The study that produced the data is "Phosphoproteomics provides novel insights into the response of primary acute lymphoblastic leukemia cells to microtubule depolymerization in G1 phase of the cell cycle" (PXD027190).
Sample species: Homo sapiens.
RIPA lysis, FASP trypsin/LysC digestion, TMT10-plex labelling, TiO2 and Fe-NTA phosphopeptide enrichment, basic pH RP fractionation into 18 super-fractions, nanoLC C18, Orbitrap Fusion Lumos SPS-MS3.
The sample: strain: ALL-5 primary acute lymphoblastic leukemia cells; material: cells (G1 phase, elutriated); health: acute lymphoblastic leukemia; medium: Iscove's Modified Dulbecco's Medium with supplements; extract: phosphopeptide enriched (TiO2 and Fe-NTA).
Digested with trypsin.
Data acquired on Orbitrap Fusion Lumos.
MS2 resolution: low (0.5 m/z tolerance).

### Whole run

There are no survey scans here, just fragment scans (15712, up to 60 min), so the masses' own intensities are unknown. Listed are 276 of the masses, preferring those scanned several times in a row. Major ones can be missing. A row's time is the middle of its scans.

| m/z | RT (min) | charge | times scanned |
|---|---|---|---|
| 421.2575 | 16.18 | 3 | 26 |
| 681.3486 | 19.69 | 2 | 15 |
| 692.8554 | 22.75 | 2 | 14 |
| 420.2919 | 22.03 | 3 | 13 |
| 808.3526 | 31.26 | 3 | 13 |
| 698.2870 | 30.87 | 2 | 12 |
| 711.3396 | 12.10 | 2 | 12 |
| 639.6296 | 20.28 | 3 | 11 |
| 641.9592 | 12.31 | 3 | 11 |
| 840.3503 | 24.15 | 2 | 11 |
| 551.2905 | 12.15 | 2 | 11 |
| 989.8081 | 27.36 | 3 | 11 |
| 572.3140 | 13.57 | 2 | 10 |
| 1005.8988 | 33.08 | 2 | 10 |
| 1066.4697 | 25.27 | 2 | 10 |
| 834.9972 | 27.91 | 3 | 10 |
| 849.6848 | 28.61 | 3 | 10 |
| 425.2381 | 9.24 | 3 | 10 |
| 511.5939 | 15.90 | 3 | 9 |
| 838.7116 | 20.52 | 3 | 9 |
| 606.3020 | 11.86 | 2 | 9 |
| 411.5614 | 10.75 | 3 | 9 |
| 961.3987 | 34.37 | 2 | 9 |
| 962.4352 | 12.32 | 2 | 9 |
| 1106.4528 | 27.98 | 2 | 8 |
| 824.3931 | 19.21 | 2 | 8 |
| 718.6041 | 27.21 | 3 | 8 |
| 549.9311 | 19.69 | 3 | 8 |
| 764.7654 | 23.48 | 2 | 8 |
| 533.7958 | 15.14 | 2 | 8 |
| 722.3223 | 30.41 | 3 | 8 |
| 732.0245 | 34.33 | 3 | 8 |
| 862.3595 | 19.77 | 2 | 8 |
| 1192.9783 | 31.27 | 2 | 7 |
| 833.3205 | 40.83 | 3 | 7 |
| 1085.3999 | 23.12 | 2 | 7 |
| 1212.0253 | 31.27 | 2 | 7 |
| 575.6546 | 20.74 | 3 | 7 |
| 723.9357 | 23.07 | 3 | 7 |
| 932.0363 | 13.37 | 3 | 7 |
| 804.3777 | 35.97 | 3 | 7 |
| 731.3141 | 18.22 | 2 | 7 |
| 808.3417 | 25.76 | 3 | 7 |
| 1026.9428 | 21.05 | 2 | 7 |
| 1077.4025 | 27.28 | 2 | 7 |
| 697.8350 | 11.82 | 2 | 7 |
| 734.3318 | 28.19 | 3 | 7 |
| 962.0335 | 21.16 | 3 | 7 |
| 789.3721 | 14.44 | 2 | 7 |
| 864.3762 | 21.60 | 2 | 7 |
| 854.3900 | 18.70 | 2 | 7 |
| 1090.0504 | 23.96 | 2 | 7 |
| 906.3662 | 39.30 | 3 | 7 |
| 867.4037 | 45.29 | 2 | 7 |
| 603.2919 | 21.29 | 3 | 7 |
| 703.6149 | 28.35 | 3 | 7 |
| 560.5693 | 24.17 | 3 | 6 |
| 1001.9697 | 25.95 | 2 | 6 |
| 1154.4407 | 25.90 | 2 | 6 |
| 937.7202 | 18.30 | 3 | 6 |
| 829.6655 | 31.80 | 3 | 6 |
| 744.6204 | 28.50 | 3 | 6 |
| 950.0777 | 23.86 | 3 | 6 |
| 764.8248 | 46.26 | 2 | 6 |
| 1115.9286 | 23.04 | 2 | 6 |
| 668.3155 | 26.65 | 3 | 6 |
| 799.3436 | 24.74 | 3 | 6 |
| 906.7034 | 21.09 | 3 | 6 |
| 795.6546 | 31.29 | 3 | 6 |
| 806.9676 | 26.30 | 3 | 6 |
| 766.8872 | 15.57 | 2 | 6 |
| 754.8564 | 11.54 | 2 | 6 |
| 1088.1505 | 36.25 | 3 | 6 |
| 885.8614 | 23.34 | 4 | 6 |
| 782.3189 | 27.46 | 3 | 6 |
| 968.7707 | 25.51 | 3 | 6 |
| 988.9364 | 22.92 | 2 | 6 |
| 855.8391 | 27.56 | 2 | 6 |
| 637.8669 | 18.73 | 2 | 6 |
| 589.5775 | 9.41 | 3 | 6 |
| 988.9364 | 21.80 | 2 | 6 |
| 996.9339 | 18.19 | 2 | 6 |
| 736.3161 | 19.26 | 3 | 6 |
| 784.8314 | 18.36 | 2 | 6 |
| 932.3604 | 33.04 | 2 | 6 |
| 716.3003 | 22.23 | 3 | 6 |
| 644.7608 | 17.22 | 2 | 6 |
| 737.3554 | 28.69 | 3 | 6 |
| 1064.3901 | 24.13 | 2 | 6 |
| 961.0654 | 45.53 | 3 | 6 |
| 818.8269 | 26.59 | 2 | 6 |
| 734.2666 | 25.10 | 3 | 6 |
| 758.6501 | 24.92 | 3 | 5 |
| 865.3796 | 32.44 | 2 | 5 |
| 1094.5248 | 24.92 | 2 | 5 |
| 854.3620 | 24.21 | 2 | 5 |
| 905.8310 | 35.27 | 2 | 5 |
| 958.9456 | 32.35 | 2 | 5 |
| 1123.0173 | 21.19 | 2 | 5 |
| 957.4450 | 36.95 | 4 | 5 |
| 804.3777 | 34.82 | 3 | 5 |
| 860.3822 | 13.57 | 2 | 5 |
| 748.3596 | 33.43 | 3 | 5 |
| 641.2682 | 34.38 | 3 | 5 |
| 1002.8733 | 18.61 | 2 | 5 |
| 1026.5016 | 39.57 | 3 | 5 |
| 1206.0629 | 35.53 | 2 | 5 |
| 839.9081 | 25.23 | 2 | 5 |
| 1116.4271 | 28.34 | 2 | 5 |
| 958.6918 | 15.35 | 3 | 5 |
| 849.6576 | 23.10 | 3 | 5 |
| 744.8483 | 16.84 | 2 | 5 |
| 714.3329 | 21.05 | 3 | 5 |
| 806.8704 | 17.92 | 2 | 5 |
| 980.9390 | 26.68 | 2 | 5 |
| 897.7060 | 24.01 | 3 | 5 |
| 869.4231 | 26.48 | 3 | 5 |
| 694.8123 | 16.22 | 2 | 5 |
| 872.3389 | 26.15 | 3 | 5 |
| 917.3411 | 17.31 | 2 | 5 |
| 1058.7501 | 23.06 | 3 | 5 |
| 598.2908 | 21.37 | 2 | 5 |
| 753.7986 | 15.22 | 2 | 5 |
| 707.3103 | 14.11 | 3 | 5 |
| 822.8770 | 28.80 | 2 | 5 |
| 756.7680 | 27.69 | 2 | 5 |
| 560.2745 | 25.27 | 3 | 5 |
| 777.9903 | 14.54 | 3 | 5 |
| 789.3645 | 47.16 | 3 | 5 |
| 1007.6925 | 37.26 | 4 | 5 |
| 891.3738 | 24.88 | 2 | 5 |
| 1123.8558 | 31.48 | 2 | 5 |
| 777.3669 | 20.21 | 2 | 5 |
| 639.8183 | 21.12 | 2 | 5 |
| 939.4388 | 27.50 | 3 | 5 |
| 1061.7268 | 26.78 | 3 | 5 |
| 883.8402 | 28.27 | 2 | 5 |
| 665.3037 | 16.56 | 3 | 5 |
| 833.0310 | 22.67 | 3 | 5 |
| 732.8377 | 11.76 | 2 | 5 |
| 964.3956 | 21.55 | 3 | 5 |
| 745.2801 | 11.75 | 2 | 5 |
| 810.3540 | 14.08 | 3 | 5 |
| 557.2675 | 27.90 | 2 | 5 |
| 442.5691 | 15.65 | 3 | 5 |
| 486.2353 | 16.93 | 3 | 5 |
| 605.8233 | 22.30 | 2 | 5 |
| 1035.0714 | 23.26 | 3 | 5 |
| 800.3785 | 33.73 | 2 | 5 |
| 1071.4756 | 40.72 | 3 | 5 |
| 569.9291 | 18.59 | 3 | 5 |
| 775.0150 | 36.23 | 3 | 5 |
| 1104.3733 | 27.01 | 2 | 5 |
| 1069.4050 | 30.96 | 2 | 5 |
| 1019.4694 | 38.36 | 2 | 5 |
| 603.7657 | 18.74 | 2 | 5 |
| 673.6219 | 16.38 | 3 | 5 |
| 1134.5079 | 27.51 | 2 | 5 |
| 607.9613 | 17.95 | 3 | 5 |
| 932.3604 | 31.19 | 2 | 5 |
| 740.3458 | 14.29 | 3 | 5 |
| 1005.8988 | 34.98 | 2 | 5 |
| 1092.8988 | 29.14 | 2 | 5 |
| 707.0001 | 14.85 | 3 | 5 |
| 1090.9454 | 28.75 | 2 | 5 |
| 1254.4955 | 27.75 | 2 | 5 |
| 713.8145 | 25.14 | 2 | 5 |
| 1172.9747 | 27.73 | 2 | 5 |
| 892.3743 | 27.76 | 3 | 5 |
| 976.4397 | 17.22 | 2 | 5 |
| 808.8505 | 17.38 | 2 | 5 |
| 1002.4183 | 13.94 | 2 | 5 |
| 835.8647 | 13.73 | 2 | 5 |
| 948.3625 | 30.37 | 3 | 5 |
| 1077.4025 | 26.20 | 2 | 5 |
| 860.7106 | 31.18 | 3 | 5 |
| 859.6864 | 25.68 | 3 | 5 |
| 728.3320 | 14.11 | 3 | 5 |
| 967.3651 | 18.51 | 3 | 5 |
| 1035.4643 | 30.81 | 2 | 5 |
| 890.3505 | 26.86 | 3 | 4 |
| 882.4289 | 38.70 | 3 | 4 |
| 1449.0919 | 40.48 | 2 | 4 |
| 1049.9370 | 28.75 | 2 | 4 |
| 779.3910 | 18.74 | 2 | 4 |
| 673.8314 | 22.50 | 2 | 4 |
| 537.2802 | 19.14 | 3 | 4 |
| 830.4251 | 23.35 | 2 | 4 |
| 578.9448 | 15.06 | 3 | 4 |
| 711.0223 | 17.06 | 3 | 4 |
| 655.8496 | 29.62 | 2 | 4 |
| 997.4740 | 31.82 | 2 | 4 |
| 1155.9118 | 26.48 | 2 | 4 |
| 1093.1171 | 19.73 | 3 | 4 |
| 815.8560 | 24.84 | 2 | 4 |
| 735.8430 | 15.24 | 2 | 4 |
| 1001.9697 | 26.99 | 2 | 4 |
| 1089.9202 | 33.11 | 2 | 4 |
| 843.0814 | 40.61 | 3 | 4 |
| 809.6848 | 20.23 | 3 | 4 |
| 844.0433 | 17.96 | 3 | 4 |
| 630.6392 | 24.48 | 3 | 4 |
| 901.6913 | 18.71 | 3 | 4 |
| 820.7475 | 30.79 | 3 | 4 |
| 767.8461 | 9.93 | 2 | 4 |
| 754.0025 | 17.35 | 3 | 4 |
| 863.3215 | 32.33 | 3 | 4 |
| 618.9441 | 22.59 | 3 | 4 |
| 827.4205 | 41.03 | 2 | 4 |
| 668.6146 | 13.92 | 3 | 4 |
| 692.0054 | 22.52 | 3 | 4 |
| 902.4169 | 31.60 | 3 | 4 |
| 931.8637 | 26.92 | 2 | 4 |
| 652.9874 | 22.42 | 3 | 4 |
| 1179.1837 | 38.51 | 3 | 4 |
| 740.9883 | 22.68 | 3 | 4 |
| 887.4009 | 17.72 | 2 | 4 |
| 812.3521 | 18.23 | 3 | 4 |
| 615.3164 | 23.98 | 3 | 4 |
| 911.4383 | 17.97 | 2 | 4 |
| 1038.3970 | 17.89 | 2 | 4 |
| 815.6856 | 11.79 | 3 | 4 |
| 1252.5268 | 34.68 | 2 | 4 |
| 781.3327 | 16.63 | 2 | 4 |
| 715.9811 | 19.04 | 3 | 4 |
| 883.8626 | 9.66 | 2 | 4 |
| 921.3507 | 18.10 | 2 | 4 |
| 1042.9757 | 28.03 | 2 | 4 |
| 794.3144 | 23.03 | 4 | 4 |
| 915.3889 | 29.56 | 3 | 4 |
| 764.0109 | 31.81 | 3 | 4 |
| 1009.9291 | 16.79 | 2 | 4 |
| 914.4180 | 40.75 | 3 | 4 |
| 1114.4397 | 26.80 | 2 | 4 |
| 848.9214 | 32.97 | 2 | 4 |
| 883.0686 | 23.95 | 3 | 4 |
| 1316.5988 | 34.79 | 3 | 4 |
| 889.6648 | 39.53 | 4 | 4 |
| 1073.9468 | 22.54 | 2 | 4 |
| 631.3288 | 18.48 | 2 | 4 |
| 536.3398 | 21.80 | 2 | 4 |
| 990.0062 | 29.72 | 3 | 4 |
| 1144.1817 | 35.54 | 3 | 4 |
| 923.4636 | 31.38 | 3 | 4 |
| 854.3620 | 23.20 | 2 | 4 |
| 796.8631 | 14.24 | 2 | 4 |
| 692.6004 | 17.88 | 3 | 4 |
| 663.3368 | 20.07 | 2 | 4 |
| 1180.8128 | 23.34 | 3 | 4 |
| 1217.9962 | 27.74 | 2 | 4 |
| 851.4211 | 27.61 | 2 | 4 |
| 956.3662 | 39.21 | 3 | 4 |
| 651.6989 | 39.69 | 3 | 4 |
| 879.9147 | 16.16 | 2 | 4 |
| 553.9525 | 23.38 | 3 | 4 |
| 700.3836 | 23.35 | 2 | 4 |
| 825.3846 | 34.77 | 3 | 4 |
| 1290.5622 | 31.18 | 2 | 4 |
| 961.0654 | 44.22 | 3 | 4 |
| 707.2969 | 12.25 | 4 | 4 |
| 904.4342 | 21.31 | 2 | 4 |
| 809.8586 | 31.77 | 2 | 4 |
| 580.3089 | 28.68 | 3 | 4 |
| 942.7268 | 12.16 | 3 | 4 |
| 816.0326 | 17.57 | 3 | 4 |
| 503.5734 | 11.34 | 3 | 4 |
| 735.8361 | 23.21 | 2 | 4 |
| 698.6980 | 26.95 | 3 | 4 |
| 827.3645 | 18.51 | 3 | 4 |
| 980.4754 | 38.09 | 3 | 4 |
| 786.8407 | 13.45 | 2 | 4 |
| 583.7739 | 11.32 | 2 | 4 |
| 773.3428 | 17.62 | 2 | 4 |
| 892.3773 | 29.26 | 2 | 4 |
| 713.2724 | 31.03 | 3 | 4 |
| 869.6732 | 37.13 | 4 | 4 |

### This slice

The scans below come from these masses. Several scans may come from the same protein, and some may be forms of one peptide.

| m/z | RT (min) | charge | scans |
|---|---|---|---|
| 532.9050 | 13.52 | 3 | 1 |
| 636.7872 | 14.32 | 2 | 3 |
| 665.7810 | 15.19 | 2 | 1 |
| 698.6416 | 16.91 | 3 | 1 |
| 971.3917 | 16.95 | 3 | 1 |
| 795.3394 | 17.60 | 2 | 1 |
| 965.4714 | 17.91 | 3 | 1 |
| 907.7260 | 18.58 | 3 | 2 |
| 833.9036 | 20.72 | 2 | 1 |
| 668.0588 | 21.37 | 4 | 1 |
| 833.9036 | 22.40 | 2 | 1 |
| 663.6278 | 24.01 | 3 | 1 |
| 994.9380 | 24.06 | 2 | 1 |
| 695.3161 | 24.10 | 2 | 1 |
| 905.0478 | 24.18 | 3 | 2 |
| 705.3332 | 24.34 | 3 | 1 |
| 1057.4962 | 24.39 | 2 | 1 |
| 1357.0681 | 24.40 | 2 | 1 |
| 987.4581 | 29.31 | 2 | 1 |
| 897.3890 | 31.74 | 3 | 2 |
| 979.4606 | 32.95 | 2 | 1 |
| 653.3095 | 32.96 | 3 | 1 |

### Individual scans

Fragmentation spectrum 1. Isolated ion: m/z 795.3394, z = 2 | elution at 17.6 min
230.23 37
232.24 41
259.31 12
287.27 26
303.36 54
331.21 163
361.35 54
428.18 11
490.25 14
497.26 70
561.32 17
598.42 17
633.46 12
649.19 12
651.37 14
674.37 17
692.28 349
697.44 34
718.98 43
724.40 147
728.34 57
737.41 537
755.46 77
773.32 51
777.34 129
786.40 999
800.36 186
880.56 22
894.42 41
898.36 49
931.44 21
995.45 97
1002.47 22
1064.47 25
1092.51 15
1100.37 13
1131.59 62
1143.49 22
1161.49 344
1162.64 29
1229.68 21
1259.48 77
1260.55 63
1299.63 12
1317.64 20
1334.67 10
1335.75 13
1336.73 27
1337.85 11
Peak labels:
y2	232.24
y3	361.35
y4	490.25
y5	561.32
y6	692.28
y8	894.42
y9	995.45
y11	1259.48
b1	331.21
b6	898.36
b9	1229.68
y6-H2O	674.37
y10-H3PO4	1064.47
y11-H3PO4	1161.49
b3-H3PO4	497.26
b4-H3PO4	598.42
b6-H3PO4	800.36
b7-H3PO4	931.44
b8-H3PO4	1002.47
b9-H3PO4	1131.59
b10-H3PO4	1260.55
b11-H3PO4	1317.64
a1	303.36
a5	755.46
precursor-H2O++	786.40
y11-H3PO4 iso1	1162.64
Likeliest peptide: (tmt)-TPS(ph)TSDMAEEGR (0.98)

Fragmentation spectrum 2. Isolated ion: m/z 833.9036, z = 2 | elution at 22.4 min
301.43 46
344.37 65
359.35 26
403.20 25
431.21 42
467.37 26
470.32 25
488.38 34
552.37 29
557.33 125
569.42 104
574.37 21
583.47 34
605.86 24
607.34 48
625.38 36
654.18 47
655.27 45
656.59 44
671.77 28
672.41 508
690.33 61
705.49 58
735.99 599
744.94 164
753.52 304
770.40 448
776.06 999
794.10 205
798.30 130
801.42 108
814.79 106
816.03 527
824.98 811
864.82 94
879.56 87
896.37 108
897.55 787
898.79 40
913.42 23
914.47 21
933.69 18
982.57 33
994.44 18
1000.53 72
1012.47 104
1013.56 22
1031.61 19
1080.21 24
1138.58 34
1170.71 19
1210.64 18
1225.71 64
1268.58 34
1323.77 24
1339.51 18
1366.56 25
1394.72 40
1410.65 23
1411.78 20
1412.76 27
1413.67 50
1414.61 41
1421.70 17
Peak labels:
y3	359.35
y5	569.42
y6	656.59
y7	753.52
y9	897.55
y10	1012.47
b1	344.37
b2	431.21
b3	488.38
b4	655.27
b5	770.40
b12	1421.70
y5-NH3	552.37
y9-H2O	879.56
y12-H3PO4	1138.58
y13-H3PO4	1225.71
b3-H2O	470.32
b4-H3PO4	557.33
b5-H3PO4	672.41
b7-H2O	896.37
b8-H3PO4	913.42
b8-NH3	994.44
b9-H3PO4	1000.53
b11-H3PO4	1210.64
b13-H3PO4	1394.72
a2	403.20
precursor-H2O++	824.98
y10 iso1	1013.56
Likeliest peptide: (tmt)-NSGS(ph)DGSPSPLLAR (0.95)

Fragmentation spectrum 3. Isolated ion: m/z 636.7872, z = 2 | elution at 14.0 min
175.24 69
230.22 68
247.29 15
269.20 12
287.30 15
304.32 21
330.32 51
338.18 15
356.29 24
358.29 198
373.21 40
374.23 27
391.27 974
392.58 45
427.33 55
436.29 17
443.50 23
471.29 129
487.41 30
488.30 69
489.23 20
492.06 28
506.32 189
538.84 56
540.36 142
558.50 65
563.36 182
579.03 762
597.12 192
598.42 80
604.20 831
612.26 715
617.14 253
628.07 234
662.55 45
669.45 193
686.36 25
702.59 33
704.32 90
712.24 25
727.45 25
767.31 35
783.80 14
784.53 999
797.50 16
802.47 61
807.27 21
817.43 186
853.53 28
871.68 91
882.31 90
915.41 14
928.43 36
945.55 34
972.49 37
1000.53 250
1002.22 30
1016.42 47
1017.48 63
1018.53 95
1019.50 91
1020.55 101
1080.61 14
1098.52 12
Peak labels:
y1	175.24
y2	304.32
y3	391.27
y4	506.32
y6	802.47
b1	358.29
b2	471.29
b4	767.31
b5	882.31
b7	1098.52
y3-H2O	373.21
y4-H2O	488.30
y6-H3PO4	704.32
y7-H3PO4	817.43
b3-H3PO4	540.36
b4-H3PO4	669.45
b5-H3PO4	784.53
b7-H3PO4	1000.53
a1	330.32
a2	443.50
precursor-H2O++	628.07
Likeliest peptide: (tmt)-QIS(ph)EDSER (0.99)

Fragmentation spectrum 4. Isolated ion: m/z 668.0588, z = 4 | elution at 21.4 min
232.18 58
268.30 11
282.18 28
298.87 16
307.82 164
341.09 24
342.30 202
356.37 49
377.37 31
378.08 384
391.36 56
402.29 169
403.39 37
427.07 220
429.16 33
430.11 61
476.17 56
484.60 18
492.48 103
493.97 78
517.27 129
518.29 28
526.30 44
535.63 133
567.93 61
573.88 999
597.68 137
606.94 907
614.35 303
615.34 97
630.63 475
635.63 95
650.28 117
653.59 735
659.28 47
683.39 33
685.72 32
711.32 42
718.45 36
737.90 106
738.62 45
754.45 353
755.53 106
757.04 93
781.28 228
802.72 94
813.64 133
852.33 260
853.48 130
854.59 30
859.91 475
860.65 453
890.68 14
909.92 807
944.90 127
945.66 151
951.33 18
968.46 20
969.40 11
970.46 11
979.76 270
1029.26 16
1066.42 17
Peak labels:
y2	232.18
y4	402.29
y5	517.27
y6	614.35
y6++	307.82
y7	781.28
y7++	391.36
y8	852.33
y9	951.33
y9++	476.17
y10	1066.42
b4++	493.97
b8++	737.90
b9++	802.72
b9+++	535.63
b10++	859.91
b10+++	573.88
b11++	909.92
b12++	944.90
b12+++	630.63
b15+++	757.04
b17+++	813.64
y7-H3PO4	683.39
y7-H3PO4++	342.30
y8-H3PO4	754.45
y10-H3PO4	968.46
y13-H2O++	711.32
b13-H3PO4++	979.76
b13-H3PO4+++	653.59
b11+++ or y12-H3PO4++	606.94
y4 iso1	403.39
y5 iso1	518.29
y6 iso1	615.34
y8-H3PO4 iso1	755.53
y10-H3PO4 iso1	969.40
Likeliest peptide: (tmt)-HFK(tmt)DEDEDEDVAS(ph)PDGLGR (0.99)

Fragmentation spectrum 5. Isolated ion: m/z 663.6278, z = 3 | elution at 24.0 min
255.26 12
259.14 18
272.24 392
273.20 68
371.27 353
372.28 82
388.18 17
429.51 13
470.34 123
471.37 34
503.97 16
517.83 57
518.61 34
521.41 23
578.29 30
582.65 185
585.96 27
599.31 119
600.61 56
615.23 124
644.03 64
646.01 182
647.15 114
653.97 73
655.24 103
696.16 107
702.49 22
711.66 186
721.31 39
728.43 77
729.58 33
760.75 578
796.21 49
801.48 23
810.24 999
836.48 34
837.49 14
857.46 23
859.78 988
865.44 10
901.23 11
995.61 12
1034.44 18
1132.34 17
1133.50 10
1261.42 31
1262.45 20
Peak labels:
y2	272.24
y3	371.27
y4	470.34
y5	599.31
y6	728.43
y7	857.46
b2	521.41
b4	721.31
b5	836.48
b8	1261.42
b9++	696.16
b12++	859.78
y10-H3PO4++	585.96
b7-H3PO4	1034.44
b7-H3PO4++	517.83
b8-H3PO4++	582.65
b10-H3PO4++	711.66
b10++ or b11-H3PO4++	760.75
b11++ or b12-H3PO4++	810.24
y3 iso1	372.28
y4 iso1	471.37
y6 iso1	729.58
b5 iso1	837.49
b8 iso1	1262.45
Likeliest peptide: (tmt)-YQEADS(ph)EEEEVVPR (0.99)

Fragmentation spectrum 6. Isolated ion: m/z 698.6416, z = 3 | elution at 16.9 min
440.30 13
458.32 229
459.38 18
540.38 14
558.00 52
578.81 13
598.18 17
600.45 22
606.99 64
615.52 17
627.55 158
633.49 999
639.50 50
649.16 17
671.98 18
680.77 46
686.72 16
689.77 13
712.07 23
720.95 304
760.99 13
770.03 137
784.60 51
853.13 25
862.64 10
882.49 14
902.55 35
Peak labels:
y4	458.32
y11++	606.99
b8++	627.55
y11-H3PO4++	558.00
b5-H3PO4	784.60
b12-H3PO4++	770.03
y4 iso1	459.38
Likeliest peptide: (tmt)-QIS(ph)EDSERTGGS(ph)PSVR (0.85)

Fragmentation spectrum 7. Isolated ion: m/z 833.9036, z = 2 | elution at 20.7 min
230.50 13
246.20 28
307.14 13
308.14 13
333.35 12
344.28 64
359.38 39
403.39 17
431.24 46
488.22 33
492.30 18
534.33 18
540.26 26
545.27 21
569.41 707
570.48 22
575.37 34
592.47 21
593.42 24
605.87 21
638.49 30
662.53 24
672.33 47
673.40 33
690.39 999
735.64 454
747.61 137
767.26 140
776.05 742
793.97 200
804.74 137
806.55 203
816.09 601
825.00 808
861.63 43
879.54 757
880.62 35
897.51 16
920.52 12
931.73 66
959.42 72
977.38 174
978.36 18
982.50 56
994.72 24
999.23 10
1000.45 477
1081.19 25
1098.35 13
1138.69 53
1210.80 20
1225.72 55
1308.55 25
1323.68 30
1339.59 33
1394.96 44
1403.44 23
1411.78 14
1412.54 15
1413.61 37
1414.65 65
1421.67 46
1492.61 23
Same precursor as scan 2, but 2 min earlier. A modification may sit on another residue here, which would move the fragments between the two sites. The peaks in common include that scan's b1, b2, b3, b12, y3 and y5.
Peak labels:
y2	246.20
y3	359.38
y5	569.41
y9	977.38
b1	344.28
b2	431.24
b3	488.22
b4	575.37
b5	690.39
b6	747.61
b11	1308.55
b12	1421.67
b13	1492.61
y6-H3PO4	638.49
y7-H3PO4	735.64
y9-H3PO4	879.54
y9-H2O	959.42
y10-H3PO4	994.72
y12-H3PO4	1138.69
y13-H3PO4	1225.72
b5-H2O	672.33
b9-H3PO4	1000.45
a7	806.55
precursor-H2O++	825.00
y5 iso1	570.48
y9-H3PO4 iso1	880.62
y9 iso1	978.36
Likeliest peptide: (tmt)-NSGSDGSPS(ph)PLLAR (0.65); or (tmt)-NSGSDGS(ph)PSPLLAR (0.35)

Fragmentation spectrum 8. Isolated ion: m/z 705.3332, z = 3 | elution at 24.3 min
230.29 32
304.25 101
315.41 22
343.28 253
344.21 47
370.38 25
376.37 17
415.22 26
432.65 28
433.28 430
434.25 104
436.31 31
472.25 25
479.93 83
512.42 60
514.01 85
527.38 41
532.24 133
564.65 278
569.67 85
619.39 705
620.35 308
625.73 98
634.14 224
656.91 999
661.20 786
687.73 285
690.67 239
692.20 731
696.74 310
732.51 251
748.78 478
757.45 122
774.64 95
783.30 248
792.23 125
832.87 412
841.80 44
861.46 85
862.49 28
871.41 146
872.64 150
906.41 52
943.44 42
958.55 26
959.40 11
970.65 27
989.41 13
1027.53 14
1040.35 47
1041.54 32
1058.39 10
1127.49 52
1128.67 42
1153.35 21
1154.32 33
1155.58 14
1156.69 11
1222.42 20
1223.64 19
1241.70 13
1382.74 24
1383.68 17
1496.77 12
Peak labels:
y2	304.25
y3	433.28
y4	532.24
y5	619.39
y6	732.51
y7	861.46
b1	343.28
b3	527.38
b5	757.45
b6	871.41
b6++	436.31
b7	958.55
b7++	479.93
b10	1382.74
b10++	692.20
b11++	748.78
b14++	906.41
b15++	970.65
y3-H2O	415.22
b8-H3PO4	1027.53
b9-H3PO4	1155.58
a1	315.41
b12++ or b13-H3PO4++	792.23
y3 iso1	434.25
y5 iso1	620.35
y7 iso1	862.49
b7 iso1	959.40
b9-H3PO4 iso1	1156.69
b10 iso1	1383.68
Likeliest peptide: (tmt)-IPSTENSS(ph)QEISVEER (0.95)

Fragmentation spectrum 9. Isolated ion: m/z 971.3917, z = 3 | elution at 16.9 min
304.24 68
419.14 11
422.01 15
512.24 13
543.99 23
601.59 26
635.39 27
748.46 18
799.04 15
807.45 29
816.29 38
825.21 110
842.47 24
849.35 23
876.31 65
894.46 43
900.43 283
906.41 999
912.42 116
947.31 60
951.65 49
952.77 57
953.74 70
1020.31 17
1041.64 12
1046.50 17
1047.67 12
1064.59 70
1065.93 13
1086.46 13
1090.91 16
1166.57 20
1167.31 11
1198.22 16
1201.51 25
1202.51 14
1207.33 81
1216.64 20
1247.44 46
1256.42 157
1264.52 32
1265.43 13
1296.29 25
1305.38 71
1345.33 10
Peak labels:
y2	304.24
y5	635.39
y7	849.35
y9	1064.59
y10	1201.51
y10++	601.59
b5	825.21
b19++	1247.44
b20++	1305.38
b6-H3PO4	842.47
b8-H2O	1166.57
b8-H3PO4++	543.99
b13-H3PO4++	876.31
b20-H3PO4++	1256.42
a6	912.42
y10 iso1	1202.51
Likeliest peptide: (tmt)-RGS(ph)QSDEDS(ph)C(cam)SLHSQTLSEDER (0.30); or (tmt)-RGS(ph)QSDEDSC(cam)S(ph)LHSQTLSEDER (0.30); or (tmt)-RGSQS(ph)DEDS(ph)C(cam)SLHSQTLSEDER (0.15); or (tmt)-RGSQS(ph)DEDSC(cam)S(ph)LHSQTLSEDER (0.15)

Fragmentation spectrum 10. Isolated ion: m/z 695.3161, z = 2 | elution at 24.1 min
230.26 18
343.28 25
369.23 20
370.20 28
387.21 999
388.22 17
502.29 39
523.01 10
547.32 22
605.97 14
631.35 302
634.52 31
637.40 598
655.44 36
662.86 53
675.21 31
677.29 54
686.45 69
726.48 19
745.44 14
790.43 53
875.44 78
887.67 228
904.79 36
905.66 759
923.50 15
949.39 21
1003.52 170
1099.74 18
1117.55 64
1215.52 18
Peak labels:
y3	387.21
y4	502.29
b1	343.28
b3	547.32
b4	634.52
b7	1003.52
b9	1215.52
y3-H2O	369.23
y3-NH3	370.20
y7-H3PO4	745.44
y9-H3PO4	949.39
b6-H3PO4	790.43
b7-H3PO4	905.66
b9-H3PO4	1117.55
precursor-H2O++	686.45
y3 iso1	388.22
Likeliest peptide: (tmt)-LGFSSS(ph)DPDR (0.50); or (tmt)-LGFSS(ph)SDPDR (0.40); or (tmt)-LGFS(ph)SSDPDR (0.05)

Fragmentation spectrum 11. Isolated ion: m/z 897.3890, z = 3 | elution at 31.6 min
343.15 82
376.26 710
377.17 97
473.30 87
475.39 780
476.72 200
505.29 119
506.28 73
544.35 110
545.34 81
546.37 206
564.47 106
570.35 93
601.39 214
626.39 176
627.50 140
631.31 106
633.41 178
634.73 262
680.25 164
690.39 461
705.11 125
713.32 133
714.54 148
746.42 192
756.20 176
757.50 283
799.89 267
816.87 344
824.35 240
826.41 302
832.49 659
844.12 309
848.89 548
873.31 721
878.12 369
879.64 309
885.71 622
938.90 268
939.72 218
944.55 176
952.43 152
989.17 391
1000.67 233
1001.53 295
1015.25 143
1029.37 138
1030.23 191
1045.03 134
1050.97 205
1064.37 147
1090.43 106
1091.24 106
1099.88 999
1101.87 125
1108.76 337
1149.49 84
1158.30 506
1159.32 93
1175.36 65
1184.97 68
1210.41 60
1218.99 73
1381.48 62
Peak labels:
y1	376.26
y2	475.39
y3	546.37
y4	633.41
y5	690.39
y14++	844.12
y15++	873.31
y20++	1149.49
b15++	944.55
b17++	1029.37
b19++	1108.76
b20++	1158.30
b14-H2O++	878.12
a8	1090.43
y1 iso1	377.17
Likeliest peptide: (tmt)-YLS(ph)ADSGDADDS(ph)DADLGSAVK(tmt) (0.30); or (tmt)-YLSADS(ph)GDADDS(ph)DADLGSAVK(tmt) (0.30); or (tmt)-YLS(ph)ADS(ph)GDADDSDADLGSAVK(tmt) (0.25); or (tmt)-Y(ph)LS(ph)ADSGDADDSDADLGSAVK(tmt) (0.10)

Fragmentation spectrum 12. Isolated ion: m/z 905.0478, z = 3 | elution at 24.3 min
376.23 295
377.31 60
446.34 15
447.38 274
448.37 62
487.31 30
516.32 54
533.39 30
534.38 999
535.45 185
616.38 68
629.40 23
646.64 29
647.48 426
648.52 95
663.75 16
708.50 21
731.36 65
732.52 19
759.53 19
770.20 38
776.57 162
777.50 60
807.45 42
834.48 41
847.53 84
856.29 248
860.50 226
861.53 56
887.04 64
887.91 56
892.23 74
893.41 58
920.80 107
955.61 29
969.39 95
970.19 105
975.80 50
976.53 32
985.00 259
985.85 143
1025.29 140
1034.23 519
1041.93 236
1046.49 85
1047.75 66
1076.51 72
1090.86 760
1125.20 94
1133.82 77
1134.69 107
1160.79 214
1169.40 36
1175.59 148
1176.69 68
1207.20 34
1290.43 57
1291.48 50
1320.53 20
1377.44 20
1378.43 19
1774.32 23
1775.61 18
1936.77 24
Peak labels:
y1	376.23
y2	447.38
y3	534.38
y4	647.48
y5	776.57
y12++	834.48
y19++	1207.20
b3	487.31
b4	616.38
b5	731.36
b6	860.50
b8	1046.49
b9	1175.59
b10	1290.43
b15++	969.39
b16++	1034.23
b17++	1090.86
y3-H2O	516.32
y4-H2O	629.40
b15-H3PO4++	920.80
b16-H3PO4++	985.00
b18-H2O++	1125.20
b19-H2O++	1160.79
b16-H2O++ or b16-NH3++	1025.29
y1 iso1	377.31
y2 iso1	448.37
y3 iso1	535.45
y4 iso1	648.52
b5 iso1	732.52
y5 iso1	777.50
b6 iso1	861.53
b9 iso1	1176.69
b10 iso1	1291.48
Likeliest peptide: (tmt)-AGEEDEGEEDSDS(ph)DYEISAK(tmt) (0.70); or (tmt)-AGEEDEGEEDS(ph)DSDYEISAK(tmt) (0.20); or (tmt)-AGEEDEGEEDSDSDY(ph)EISAK(tmt) (0.10)

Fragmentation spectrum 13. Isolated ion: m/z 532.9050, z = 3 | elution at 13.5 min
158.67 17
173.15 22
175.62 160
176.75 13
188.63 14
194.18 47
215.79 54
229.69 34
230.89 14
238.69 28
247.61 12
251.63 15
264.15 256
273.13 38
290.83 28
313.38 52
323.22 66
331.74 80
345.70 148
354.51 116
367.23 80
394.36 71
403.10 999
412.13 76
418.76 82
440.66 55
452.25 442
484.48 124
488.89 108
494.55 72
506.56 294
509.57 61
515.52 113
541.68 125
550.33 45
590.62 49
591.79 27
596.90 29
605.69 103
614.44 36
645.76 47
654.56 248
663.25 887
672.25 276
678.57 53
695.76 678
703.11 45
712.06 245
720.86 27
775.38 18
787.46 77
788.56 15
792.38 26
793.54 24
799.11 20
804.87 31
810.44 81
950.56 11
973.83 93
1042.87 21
Peak labels:
y1	175.62
y5	695.76
y7	973.83
b7++	590.62
b8++	654.56
b9++	712.06
y4-NH3	515.52
y8-H3PO4	1042.87
b2-NH3	440.66
b3-H3PO4++	264.15
b5-H3PO4	804.87
b5-H3PO4++	403.10
b6-H3PO4++	484.48
b7-H3PO4++	541.68
b8-H3PO4++	605.69
b8-H2O++	645.76
b9-H3PO4++	663.25
Likeliest peptide: (tmt)-RAS(ph)YDYNQDR (0.95)

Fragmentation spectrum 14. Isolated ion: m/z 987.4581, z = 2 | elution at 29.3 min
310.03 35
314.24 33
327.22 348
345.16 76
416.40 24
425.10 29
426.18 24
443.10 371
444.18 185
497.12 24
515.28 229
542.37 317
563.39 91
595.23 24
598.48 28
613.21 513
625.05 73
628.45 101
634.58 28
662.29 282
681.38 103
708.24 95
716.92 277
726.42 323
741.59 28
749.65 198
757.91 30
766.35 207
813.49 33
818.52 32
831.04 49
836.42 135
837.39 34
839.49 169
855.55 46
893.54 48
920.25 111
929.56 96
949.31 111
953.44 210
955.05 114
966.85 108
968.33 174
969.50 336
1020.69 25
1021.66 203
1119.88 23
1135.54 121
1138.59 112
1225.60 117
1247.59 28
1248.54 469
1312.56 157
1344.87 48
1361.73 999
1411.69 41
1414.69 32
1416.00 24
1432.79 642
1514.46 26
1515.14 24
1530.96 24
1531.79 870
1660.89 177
Peak labels:
y2	314.24
y3	443.10
y4	542.37
y5	613.21
y6	726.42
y7	839.49
y8	953.44
y10	1138.59
y11	1225.60
y12	1312.56
y13	1411.69
b2	416.40
b3	563.39
b4	662.29
b6	836.42
b7	893.54
b8	1021.66
b9	1135.54
b10	1248.54
b11	1361.73
b12	1432.79
b13	1531.79
b14	1660.89
y3-H3PO4	345.16
y3-H2O	425.10
y5-H3PO4	515.28
y5-H2O	595.23
y6-H3PO4	628.45
y6-H2O	708.24
y7-H3PO4	741.59
y8-H3PO4	855.55
b6-H2O	818.52
b12-H2O	1414.69
b6 iso1	837.39
Likeliest peptide: (tmt)-EGM(ox)VSSGQNLLAVES(ph)Q (0.99)

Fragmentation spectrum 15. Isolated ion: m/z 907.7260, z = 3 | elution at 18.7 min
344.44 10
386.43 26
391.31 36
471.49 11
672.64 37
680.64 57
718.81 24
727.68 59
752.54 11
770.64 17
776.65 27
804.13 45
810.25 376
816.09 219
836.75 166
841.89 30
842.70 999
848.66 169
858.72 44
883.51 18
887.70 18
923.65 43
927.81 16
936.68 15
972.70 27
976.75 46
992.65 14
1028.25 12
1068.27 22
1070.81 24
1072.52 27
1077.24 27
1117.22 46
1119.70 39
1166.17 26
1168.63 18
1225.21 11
Peak labels:
y3	391.31
y13++	776.65
y17++	972.70
b1	386.43
b13++	841.89
b18++	1166.17
y12-H2O++	718.81
b8-H3PO4	1072.52
b18-H3PO4++	1117.22
Likeliest peptide: (tmt)-RPQS(ph)PGAS(ph)PSQAERLPS(ph)DSER (0.35); or (tmt)-RPQS(ph)PGASPS(ph)QAERLPS(ph)DSER (0.20); or (tmt)-RPQSPGAS(ph)PS(ph)QAERLPS(ph)DSER (0.15); or (tmt)-RPQS(ph)PGAS(ph)PSQAERLPSDS(ph)ER (0.10)

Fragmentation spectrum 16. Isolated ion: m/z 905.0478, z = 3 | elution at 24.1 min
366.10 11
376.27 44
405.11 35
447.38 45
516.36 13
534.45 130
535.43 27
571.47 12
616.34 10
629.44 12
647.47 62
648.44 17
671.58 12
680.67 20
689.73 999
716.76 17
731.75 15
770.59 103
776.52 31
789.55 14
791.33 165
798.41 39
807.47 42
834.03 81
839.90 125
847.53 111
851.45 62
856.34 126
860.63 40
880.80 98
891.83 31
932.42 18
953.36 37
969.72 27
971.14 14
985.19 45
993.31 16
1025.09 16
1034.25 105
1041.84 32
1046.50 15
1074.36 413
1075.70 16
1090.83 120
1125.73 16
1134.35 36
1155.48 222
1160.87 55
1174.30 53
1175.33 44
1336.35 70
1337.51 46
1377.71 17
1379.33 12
Peak labels:
y1	376.27
y2	447.38
y3	534.45
y4	647.47
y5	776.52
b6	860.63
b11++	689.73
b15++	969.72
b16++	1034.25
b17++	1090.83
b16-H3PO4++	985.19
b17-H3PO4++	1041.84
y3 iso1	535.43
y4 iso1	648.44
Likeliest peptide: (tmt)-AGEEDEGEEDSDS(ph)DYEISAK(tmt) (0.40); or (tmt)-AGEEDEGEEDSDSDY(ph)EISAK(tmt) (0.30); or (tmt)-AGEEDEGEEDS(ph)DSDYEISAK(tmt) (0.20)

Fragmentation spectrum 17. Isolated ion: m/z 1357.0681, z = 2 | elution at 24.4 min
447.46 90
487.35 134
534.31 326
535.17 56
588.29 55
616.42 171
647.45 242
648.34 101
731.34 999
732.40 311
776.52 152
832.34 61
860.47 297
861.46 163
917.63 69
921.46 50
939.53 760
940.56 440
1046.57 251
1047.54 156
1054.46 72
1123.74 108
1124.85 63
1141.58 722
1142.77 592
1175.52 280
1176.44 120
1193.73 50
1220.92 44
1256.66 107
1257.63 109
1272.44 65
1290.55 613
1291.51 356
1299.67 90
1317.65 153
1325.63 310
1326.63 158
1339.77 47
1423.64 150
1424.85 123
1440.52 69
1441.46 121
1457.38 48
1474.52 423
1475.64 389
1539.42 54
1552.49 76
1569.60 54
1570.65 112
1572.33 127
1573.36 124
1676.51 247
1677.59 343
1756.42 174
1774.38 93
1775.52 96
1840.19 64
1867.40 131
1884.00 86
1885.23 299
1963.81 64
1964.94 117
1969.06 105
Peak labels:
y2	447.46
y3	534.31
y4	647.45
y5	776.52
y6	939.53
y7	1054.46
y8	1141.58
y9	1256.66
y10	1423.64
b3	487.35
b4	616.42
b5	731.34
b6	860.47
b8	1046.57
b9	1175.52
b10	1290.55
y6-H2O	921.46
y10-H3PO4	1325.63
y12-H3PO4	1569.60
b10-H2O	1272.44
b12-H3PO4	1474.52
b14-H3PO4	1676.51
a4	588.29
a6	832.34
y3 iso1	535.17
y4 iso1	648.34
b5 iso1	732.40
b6 iso1	861.46
y6 iso1	940.56
b8 iso1	1047.54
y8 iso1	1142.77
b9 iso1	1176.44
b10 iso1	1291.51
y10-H3PO4 iso1	1326.63
b12-H3PO4 iso1	1475.64
Likeliest peptide: (tmt)-AGEEDEGEEDS(ph)DSDYEISAK(tmt) (0.99)

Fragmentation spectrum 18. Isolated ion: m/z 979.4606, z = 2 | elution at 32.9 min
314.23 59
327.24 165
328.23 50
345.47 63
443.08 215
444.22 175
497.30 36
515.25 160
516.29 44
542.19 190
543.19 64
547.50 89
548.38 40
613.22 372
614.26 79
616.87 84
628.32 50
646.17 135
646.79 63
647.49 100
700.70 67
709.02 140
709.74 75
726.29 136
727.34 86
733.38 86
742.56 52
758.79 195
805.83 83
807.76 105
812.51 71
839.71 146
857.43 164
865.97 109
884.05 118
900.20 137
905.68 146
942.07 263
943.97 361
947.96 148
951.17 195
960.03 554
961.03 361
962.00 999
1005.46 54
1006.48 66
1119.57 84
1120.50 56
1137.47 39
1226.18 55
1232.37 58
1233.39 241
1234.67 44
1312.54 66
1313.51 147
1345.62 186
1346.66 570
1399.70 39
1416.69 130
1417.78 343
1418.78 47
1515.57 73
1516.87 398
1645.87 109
Relative to scan 14, this peptide measures about 15.99 Da lighter. Recurring here: that scan's y2, y3, y4, y5, y6 and y12. Shifted by that mass: scan 14's b8 to 1005.46, b9 to 1119.57, b11 to 1345.62, b12 to 1416.69.
Peak labels:
y2	314.23
y3	443.08
y4	542.19
y5	613.22
y6	726.29
y12	1312.54
b5	733.38
b8	1005.46
b9	1119.57
b11	1345.62
b12	1416.69
y5-H3PO4	515.25
b12-NH3	1399.70
y5-H3PO4 iso1	516.29
y4 iso1	543.19
y5 iso1	614.26
Likeliest peptide: (tmt)-EGMVSSGQNLLAVES(ph)Q (0.99)

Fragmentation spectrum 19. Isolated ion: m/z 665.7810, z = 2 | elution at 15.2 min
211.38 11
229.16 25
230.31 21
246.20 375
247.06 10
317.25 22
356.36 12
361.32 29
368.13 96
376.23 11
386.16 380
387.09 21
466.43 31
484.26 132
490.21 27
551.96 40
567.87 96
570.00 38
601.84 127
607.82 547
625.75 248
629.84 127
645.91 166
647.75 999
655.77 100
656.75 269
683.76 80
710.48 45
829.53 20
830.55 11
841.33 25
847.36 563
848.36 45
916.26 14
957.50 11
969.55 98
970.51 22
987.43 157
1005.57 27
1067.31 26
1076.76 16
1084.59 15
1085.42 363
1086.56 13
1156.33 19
Peak labels:
y2	246.20
y3	361.32
y4	490.21
y7	847.36
b1	317.25
b2	484.26
b4	710.48
b5	841.33
b7	1085.42
y2-NH3	229.16
b2-H3PO4	386.16
b7-H3PO4	987.43
b7-H2O	1067.31
precursor-H2O++	656.75
b2-H3PO4 iso1	387.09
y7 iso1	848.36
b7 iso1	1086.56
Likeliest peptide: (tmt)-SS(ph)PEMEDAR (0.98)

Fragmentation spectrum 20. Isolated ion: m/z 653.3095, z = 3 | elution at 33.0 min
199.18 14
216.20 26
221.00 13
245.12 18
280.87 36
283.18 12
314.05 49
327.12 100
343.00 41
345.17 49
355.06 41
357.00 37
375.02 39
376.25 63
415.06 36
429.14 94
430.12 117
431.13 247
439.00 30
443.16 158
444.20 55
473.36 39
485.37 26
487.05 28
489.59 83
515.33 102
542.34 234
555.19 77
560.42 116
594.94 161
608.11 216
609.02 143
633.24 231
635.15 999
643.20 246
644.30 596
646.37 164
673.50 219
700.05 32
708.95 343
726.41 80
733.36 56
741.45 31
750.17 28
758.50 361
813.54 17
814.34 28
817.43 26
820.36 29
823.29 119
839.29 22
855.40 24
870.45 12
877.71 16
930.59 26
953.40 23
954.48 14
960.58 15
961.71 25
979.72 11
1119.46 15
The same neutral mass as scan 18, in a different charge state and at about the same time. The peaks in common include that scan's b5, y2, y3, y4 and y6.
Peak labels:
y2	314.05
y3	443.16
y4	542.34
y6	726.41
y7	839.29
y8	953.40
b4	646.37
b5	733.36
b6	820.36
b9++	560.42
b11++	673.50
b12++	708.95
b13++	758.50
b14++	823.29
y2-H3PO4	216.20
y3-H3PO4	345.17
y5-H3PO4	515.33
y7-H3PO4	741.45
y8-H3PO4	855.40
b10-H2O++	608.11
b12-H2O++	700.05
y8 iso1	954.48
Likeliest peptide: (tmt)-EGMVSSGQNLLAVES(ph)Q (0.99)

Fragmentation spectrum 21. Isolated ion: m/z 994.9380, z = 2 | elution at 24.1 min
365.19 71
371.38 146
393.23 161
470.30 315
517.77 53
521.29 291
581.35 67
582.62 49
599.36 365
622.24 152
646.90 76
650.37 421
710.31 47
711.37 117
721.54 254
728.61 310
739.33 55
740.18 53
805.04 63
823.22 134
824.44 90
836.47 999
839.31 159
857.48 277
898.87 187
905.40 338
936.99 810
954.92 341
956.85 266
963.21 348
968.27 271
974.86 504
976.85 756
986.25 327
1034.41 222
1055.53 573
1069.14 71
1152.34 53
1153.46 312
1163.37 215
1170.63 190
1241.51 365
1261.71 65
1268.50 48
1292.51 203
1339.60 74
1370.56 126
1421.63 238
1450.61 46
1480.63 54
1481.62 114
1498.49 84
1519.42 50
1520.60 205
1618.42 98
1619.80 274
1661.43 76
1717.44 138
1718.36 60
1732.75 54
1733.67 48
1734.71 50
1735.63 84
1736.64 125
The same neutral mass as scan 5, in a different charge state and at about the same time. The peaks in common include scan 5's b2, b4, b5, y3, y4, y5, y6 and y7.
Peak labels:
y3	371.38
y4	470.30
y5	599.36
y6	728.61
y7	857.48
y9	1153.46
y10	1268.50
y11	1339.60
b1	393.23
b2	521.29
b3	650.37
b4	721.54
b5	836.47
y5-H2O	581.35
y6-H2O	710.31
y6-NH3	711.37
y9-H3PO4	1055.53
y10-H3PO4	1170.63
y11-H3PO4	1241.51
y12-H3PO4	1370.56
y12-H2O	1450.61
b6-H3PO4	905.40
b7-H3PO4	1034.41
b9-H3PO4	1292.51
b10-H3PO4	1421.63
b11-H3PO4	1520.60
b12-H3PO4	1619.80
a1	365.19
a3	622.24
precursor-H2O++	986.25
Likeliest peptide: (tmt)-YQEADS(ph)EEEEVVPR (0.99)

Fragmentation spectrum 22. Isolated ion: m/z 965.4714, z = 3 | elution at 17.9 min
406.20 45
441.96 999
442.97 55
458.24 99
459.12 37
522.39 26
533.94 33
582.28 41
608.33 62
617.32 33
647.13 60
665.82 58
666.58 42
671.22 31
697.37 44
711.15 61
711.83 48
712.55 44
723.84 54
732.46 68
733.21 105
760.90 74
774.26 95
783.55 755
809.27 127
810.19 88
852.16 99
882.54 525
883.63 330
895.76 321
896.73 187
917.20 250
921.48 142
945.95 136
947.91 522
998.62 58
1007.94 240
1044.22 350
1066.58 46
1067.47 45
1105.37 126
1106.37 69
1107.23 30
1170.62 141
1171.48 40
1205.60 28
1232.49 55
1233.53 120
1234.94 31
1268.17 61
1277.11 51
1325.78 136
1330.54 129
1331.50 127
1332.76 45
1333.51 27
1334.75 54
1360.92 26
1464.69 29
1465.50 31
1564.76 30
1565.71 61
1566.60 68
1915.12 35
Peak labels:
y4	458.24
y7	809.27
y10	1105.37
y12	1233.53
y13	1330.54
y13++	665.82
y26++	1205.60
b7	882.54
b7++	441.96
b9	1066.58
b9++	533.94
b14++	732.46
b15	1564.76
b18++	895.76
y13-H3PO4	1232.49
b15-H2O++ or b15-NH3++	774.26
y4 iso1	459.12
b7 iso1	883.63
y10 iso1	1106.37
y13 iso1	1331.50
Likeliest peptide: (tmt)-VRGGAPDPSPGATATPGAPAQPSS(ph)PDAR (0.85); or (tmt)-VRGGAPDPSPGATATPGAPAQPS(ph)SPDAR (0.10)

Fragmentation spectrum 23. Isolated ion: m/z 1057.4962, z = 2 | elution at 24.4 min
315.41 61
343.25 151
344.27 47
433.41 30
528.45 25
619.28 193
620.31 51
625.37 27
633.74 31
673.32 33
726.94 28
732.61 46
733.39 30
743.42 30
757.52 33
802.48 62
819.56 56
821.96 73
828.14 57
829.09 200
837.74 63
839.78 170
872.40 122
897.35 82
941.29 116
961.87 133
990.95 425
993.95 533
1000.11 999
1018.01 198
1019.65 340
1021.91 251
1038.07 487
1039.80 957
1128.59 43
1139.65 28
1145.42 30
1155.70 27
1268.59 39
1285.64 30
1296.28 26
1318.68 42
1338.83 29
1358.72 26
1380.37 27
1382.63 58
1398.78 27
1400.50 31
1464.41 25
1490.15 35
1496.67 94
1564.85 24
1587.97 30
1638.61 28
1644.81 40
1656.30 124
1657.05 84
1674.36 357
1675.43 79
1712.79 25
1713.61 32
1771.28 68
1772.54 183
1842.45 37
The same neutral mass as scan 8, at another charge and at about the same time. Shared peaks include that scan's b1, b5, b10 and y5.
Peak labels:
y5	619.28
y14	1674.36
b1	343.25
b5	757.52
b10	1382.63
y10-H3PO4	1145.42
b7-NH3	941.29
b14-H3PO4	1712.79
y5 iso1	620.31
y14 iso1	1675.43
b14-H3PO4 iso1	1713.61
Likeliest peptide: (tmt)-IPSTENSS(ph)QEISVEER (0.70); or (tmt)-IPSTENS(ph)SQEISVEER (0.25)

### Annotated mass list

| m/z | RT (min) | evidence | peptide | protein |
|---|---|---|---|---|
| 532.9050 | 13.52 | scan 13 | (tmt)-RAS(ph)YDYNQDR | SPEN |
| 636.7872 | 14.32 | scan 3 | (tmt)-QIS(ph)EDSER | SPEN |
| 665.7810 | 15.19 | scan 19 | (tmt)-SS(ph)PEMEDAR | SPEN |
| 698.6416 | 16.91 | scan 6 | (tmt)-QIS(ph)EDSERTGGS(ph)PSVR | SPEN |
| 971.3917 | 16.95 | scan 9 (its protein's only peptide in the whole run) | (tmt)-RGS(ph)QSDEDS(ph)C(cam)SLHSQTLSEDER (site uncertain) | HPS5 (rests on one peptide) |
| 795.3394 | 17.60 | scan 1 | (tmt)-TPS(ph)TSDMAEEGR | NCKAP5L |
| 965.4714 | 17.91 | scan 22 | (tmt)-VRGGAPDPSPGATATPGAPAQPSS(ph)PDAR (site uncertain) | ZBTB7A |
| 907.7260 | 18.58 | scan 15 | (tmt)-RPQS(ph)PGAS(ph)PSQAERLPS(ph)DSER (site uncertain) | SPEN |
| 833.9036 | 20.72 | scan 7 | (tmt)-NSGSDGSPS(ph)PLLAR (site uncertain) | NCKAP5L |
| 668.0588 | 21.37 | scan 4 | (tmt)-HFK(tmt)DEDEDEDVAS(ph)PDGLGR | ZBTB7A |
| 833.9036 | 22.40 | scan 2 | (tmt)-NSGS(ph)DGSPSPLLAR | NCKAP5L |
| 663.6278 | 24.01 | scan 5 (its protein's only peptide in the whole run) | (tmt)-YQEADS(ph)EEEEVVPR | ATP10A (rests on one peptide) |
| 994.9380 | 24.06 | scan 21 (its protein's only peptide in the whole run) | (tmt)-YQEADS(ph)EEEEVVPR | ATP10A (rests on one peptide) |
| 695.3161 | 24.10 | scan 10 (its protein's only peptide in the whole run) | (tmt)-LGFSSS(ph)DPDR (site uncertain) | DCAF1 (rests on one peptide) |
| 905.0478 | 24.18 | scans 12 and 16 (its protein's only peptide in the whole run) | (tmt)-AGEEDEGEEDSDS(ph)DYEISAK(tmt) (site uncertain) | NBAS (rests on one peptide) |
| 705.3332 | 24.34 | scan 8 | (tmt)-IPSTENSS(ph)QEISVEER | SPEN |
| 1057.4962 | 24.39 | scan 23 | (tmt)-IPSTENSS(ph)QEISVEER (site uncertain) | SPEN |
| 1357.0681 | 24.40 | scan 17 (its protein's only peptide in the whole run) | (tmt)-AGEEDEGEEDS(ph)DSDYEISAK(tmt) | NBAS (rests on one peptide) |
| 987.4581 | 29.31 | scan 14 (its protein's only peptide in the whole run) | (tmt)-EGM(ox)VSSGQNLLAVES(ph)Q | PTPN9 (rests on one peptide) |
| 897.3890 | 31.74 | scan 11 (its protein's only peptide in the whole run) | (tmt)-YLS(ph)ADSGDADDS(ph)DADLGSAVK(tmt) (site uncertain) | TTF1 (rests on one peptide) |
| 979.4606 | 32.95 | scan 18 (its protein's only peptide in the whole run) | (tmt)-EGMVSSGQNLLAVES(ph)Q | PTPN9 (rests on one peptide) |
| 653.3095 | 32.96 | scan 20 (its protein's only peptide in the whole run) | (tmt)-EGMVSSGQNLLAVES(ph)Q | PTPN9 (rests on one peptide) |

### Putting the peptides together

- Scans 1, 2 and 7: 2 peptides of Nck-associated protein 5-like (NCKAP5L, Q9HCH0). These scans cover residues 490-503 and 1293-1304 of its 1334 residues.
- Scans 3, 6, 8, 13, 15, 19 and 23: 6 peptides of Msx2-interacting protein (SPEN, Q96T58). These scans cover residues 621-630, 733-753, 1005-1013, 1250-1265 and 2405-2420 of its 3664 residues.
- Scans 4 and 22: 2 peptides of Zinc finger and BTB domain-containing protein 7A (ZBTB7A, O95365). These scans cover residues 503-530 and 537-555 of its 584 residues.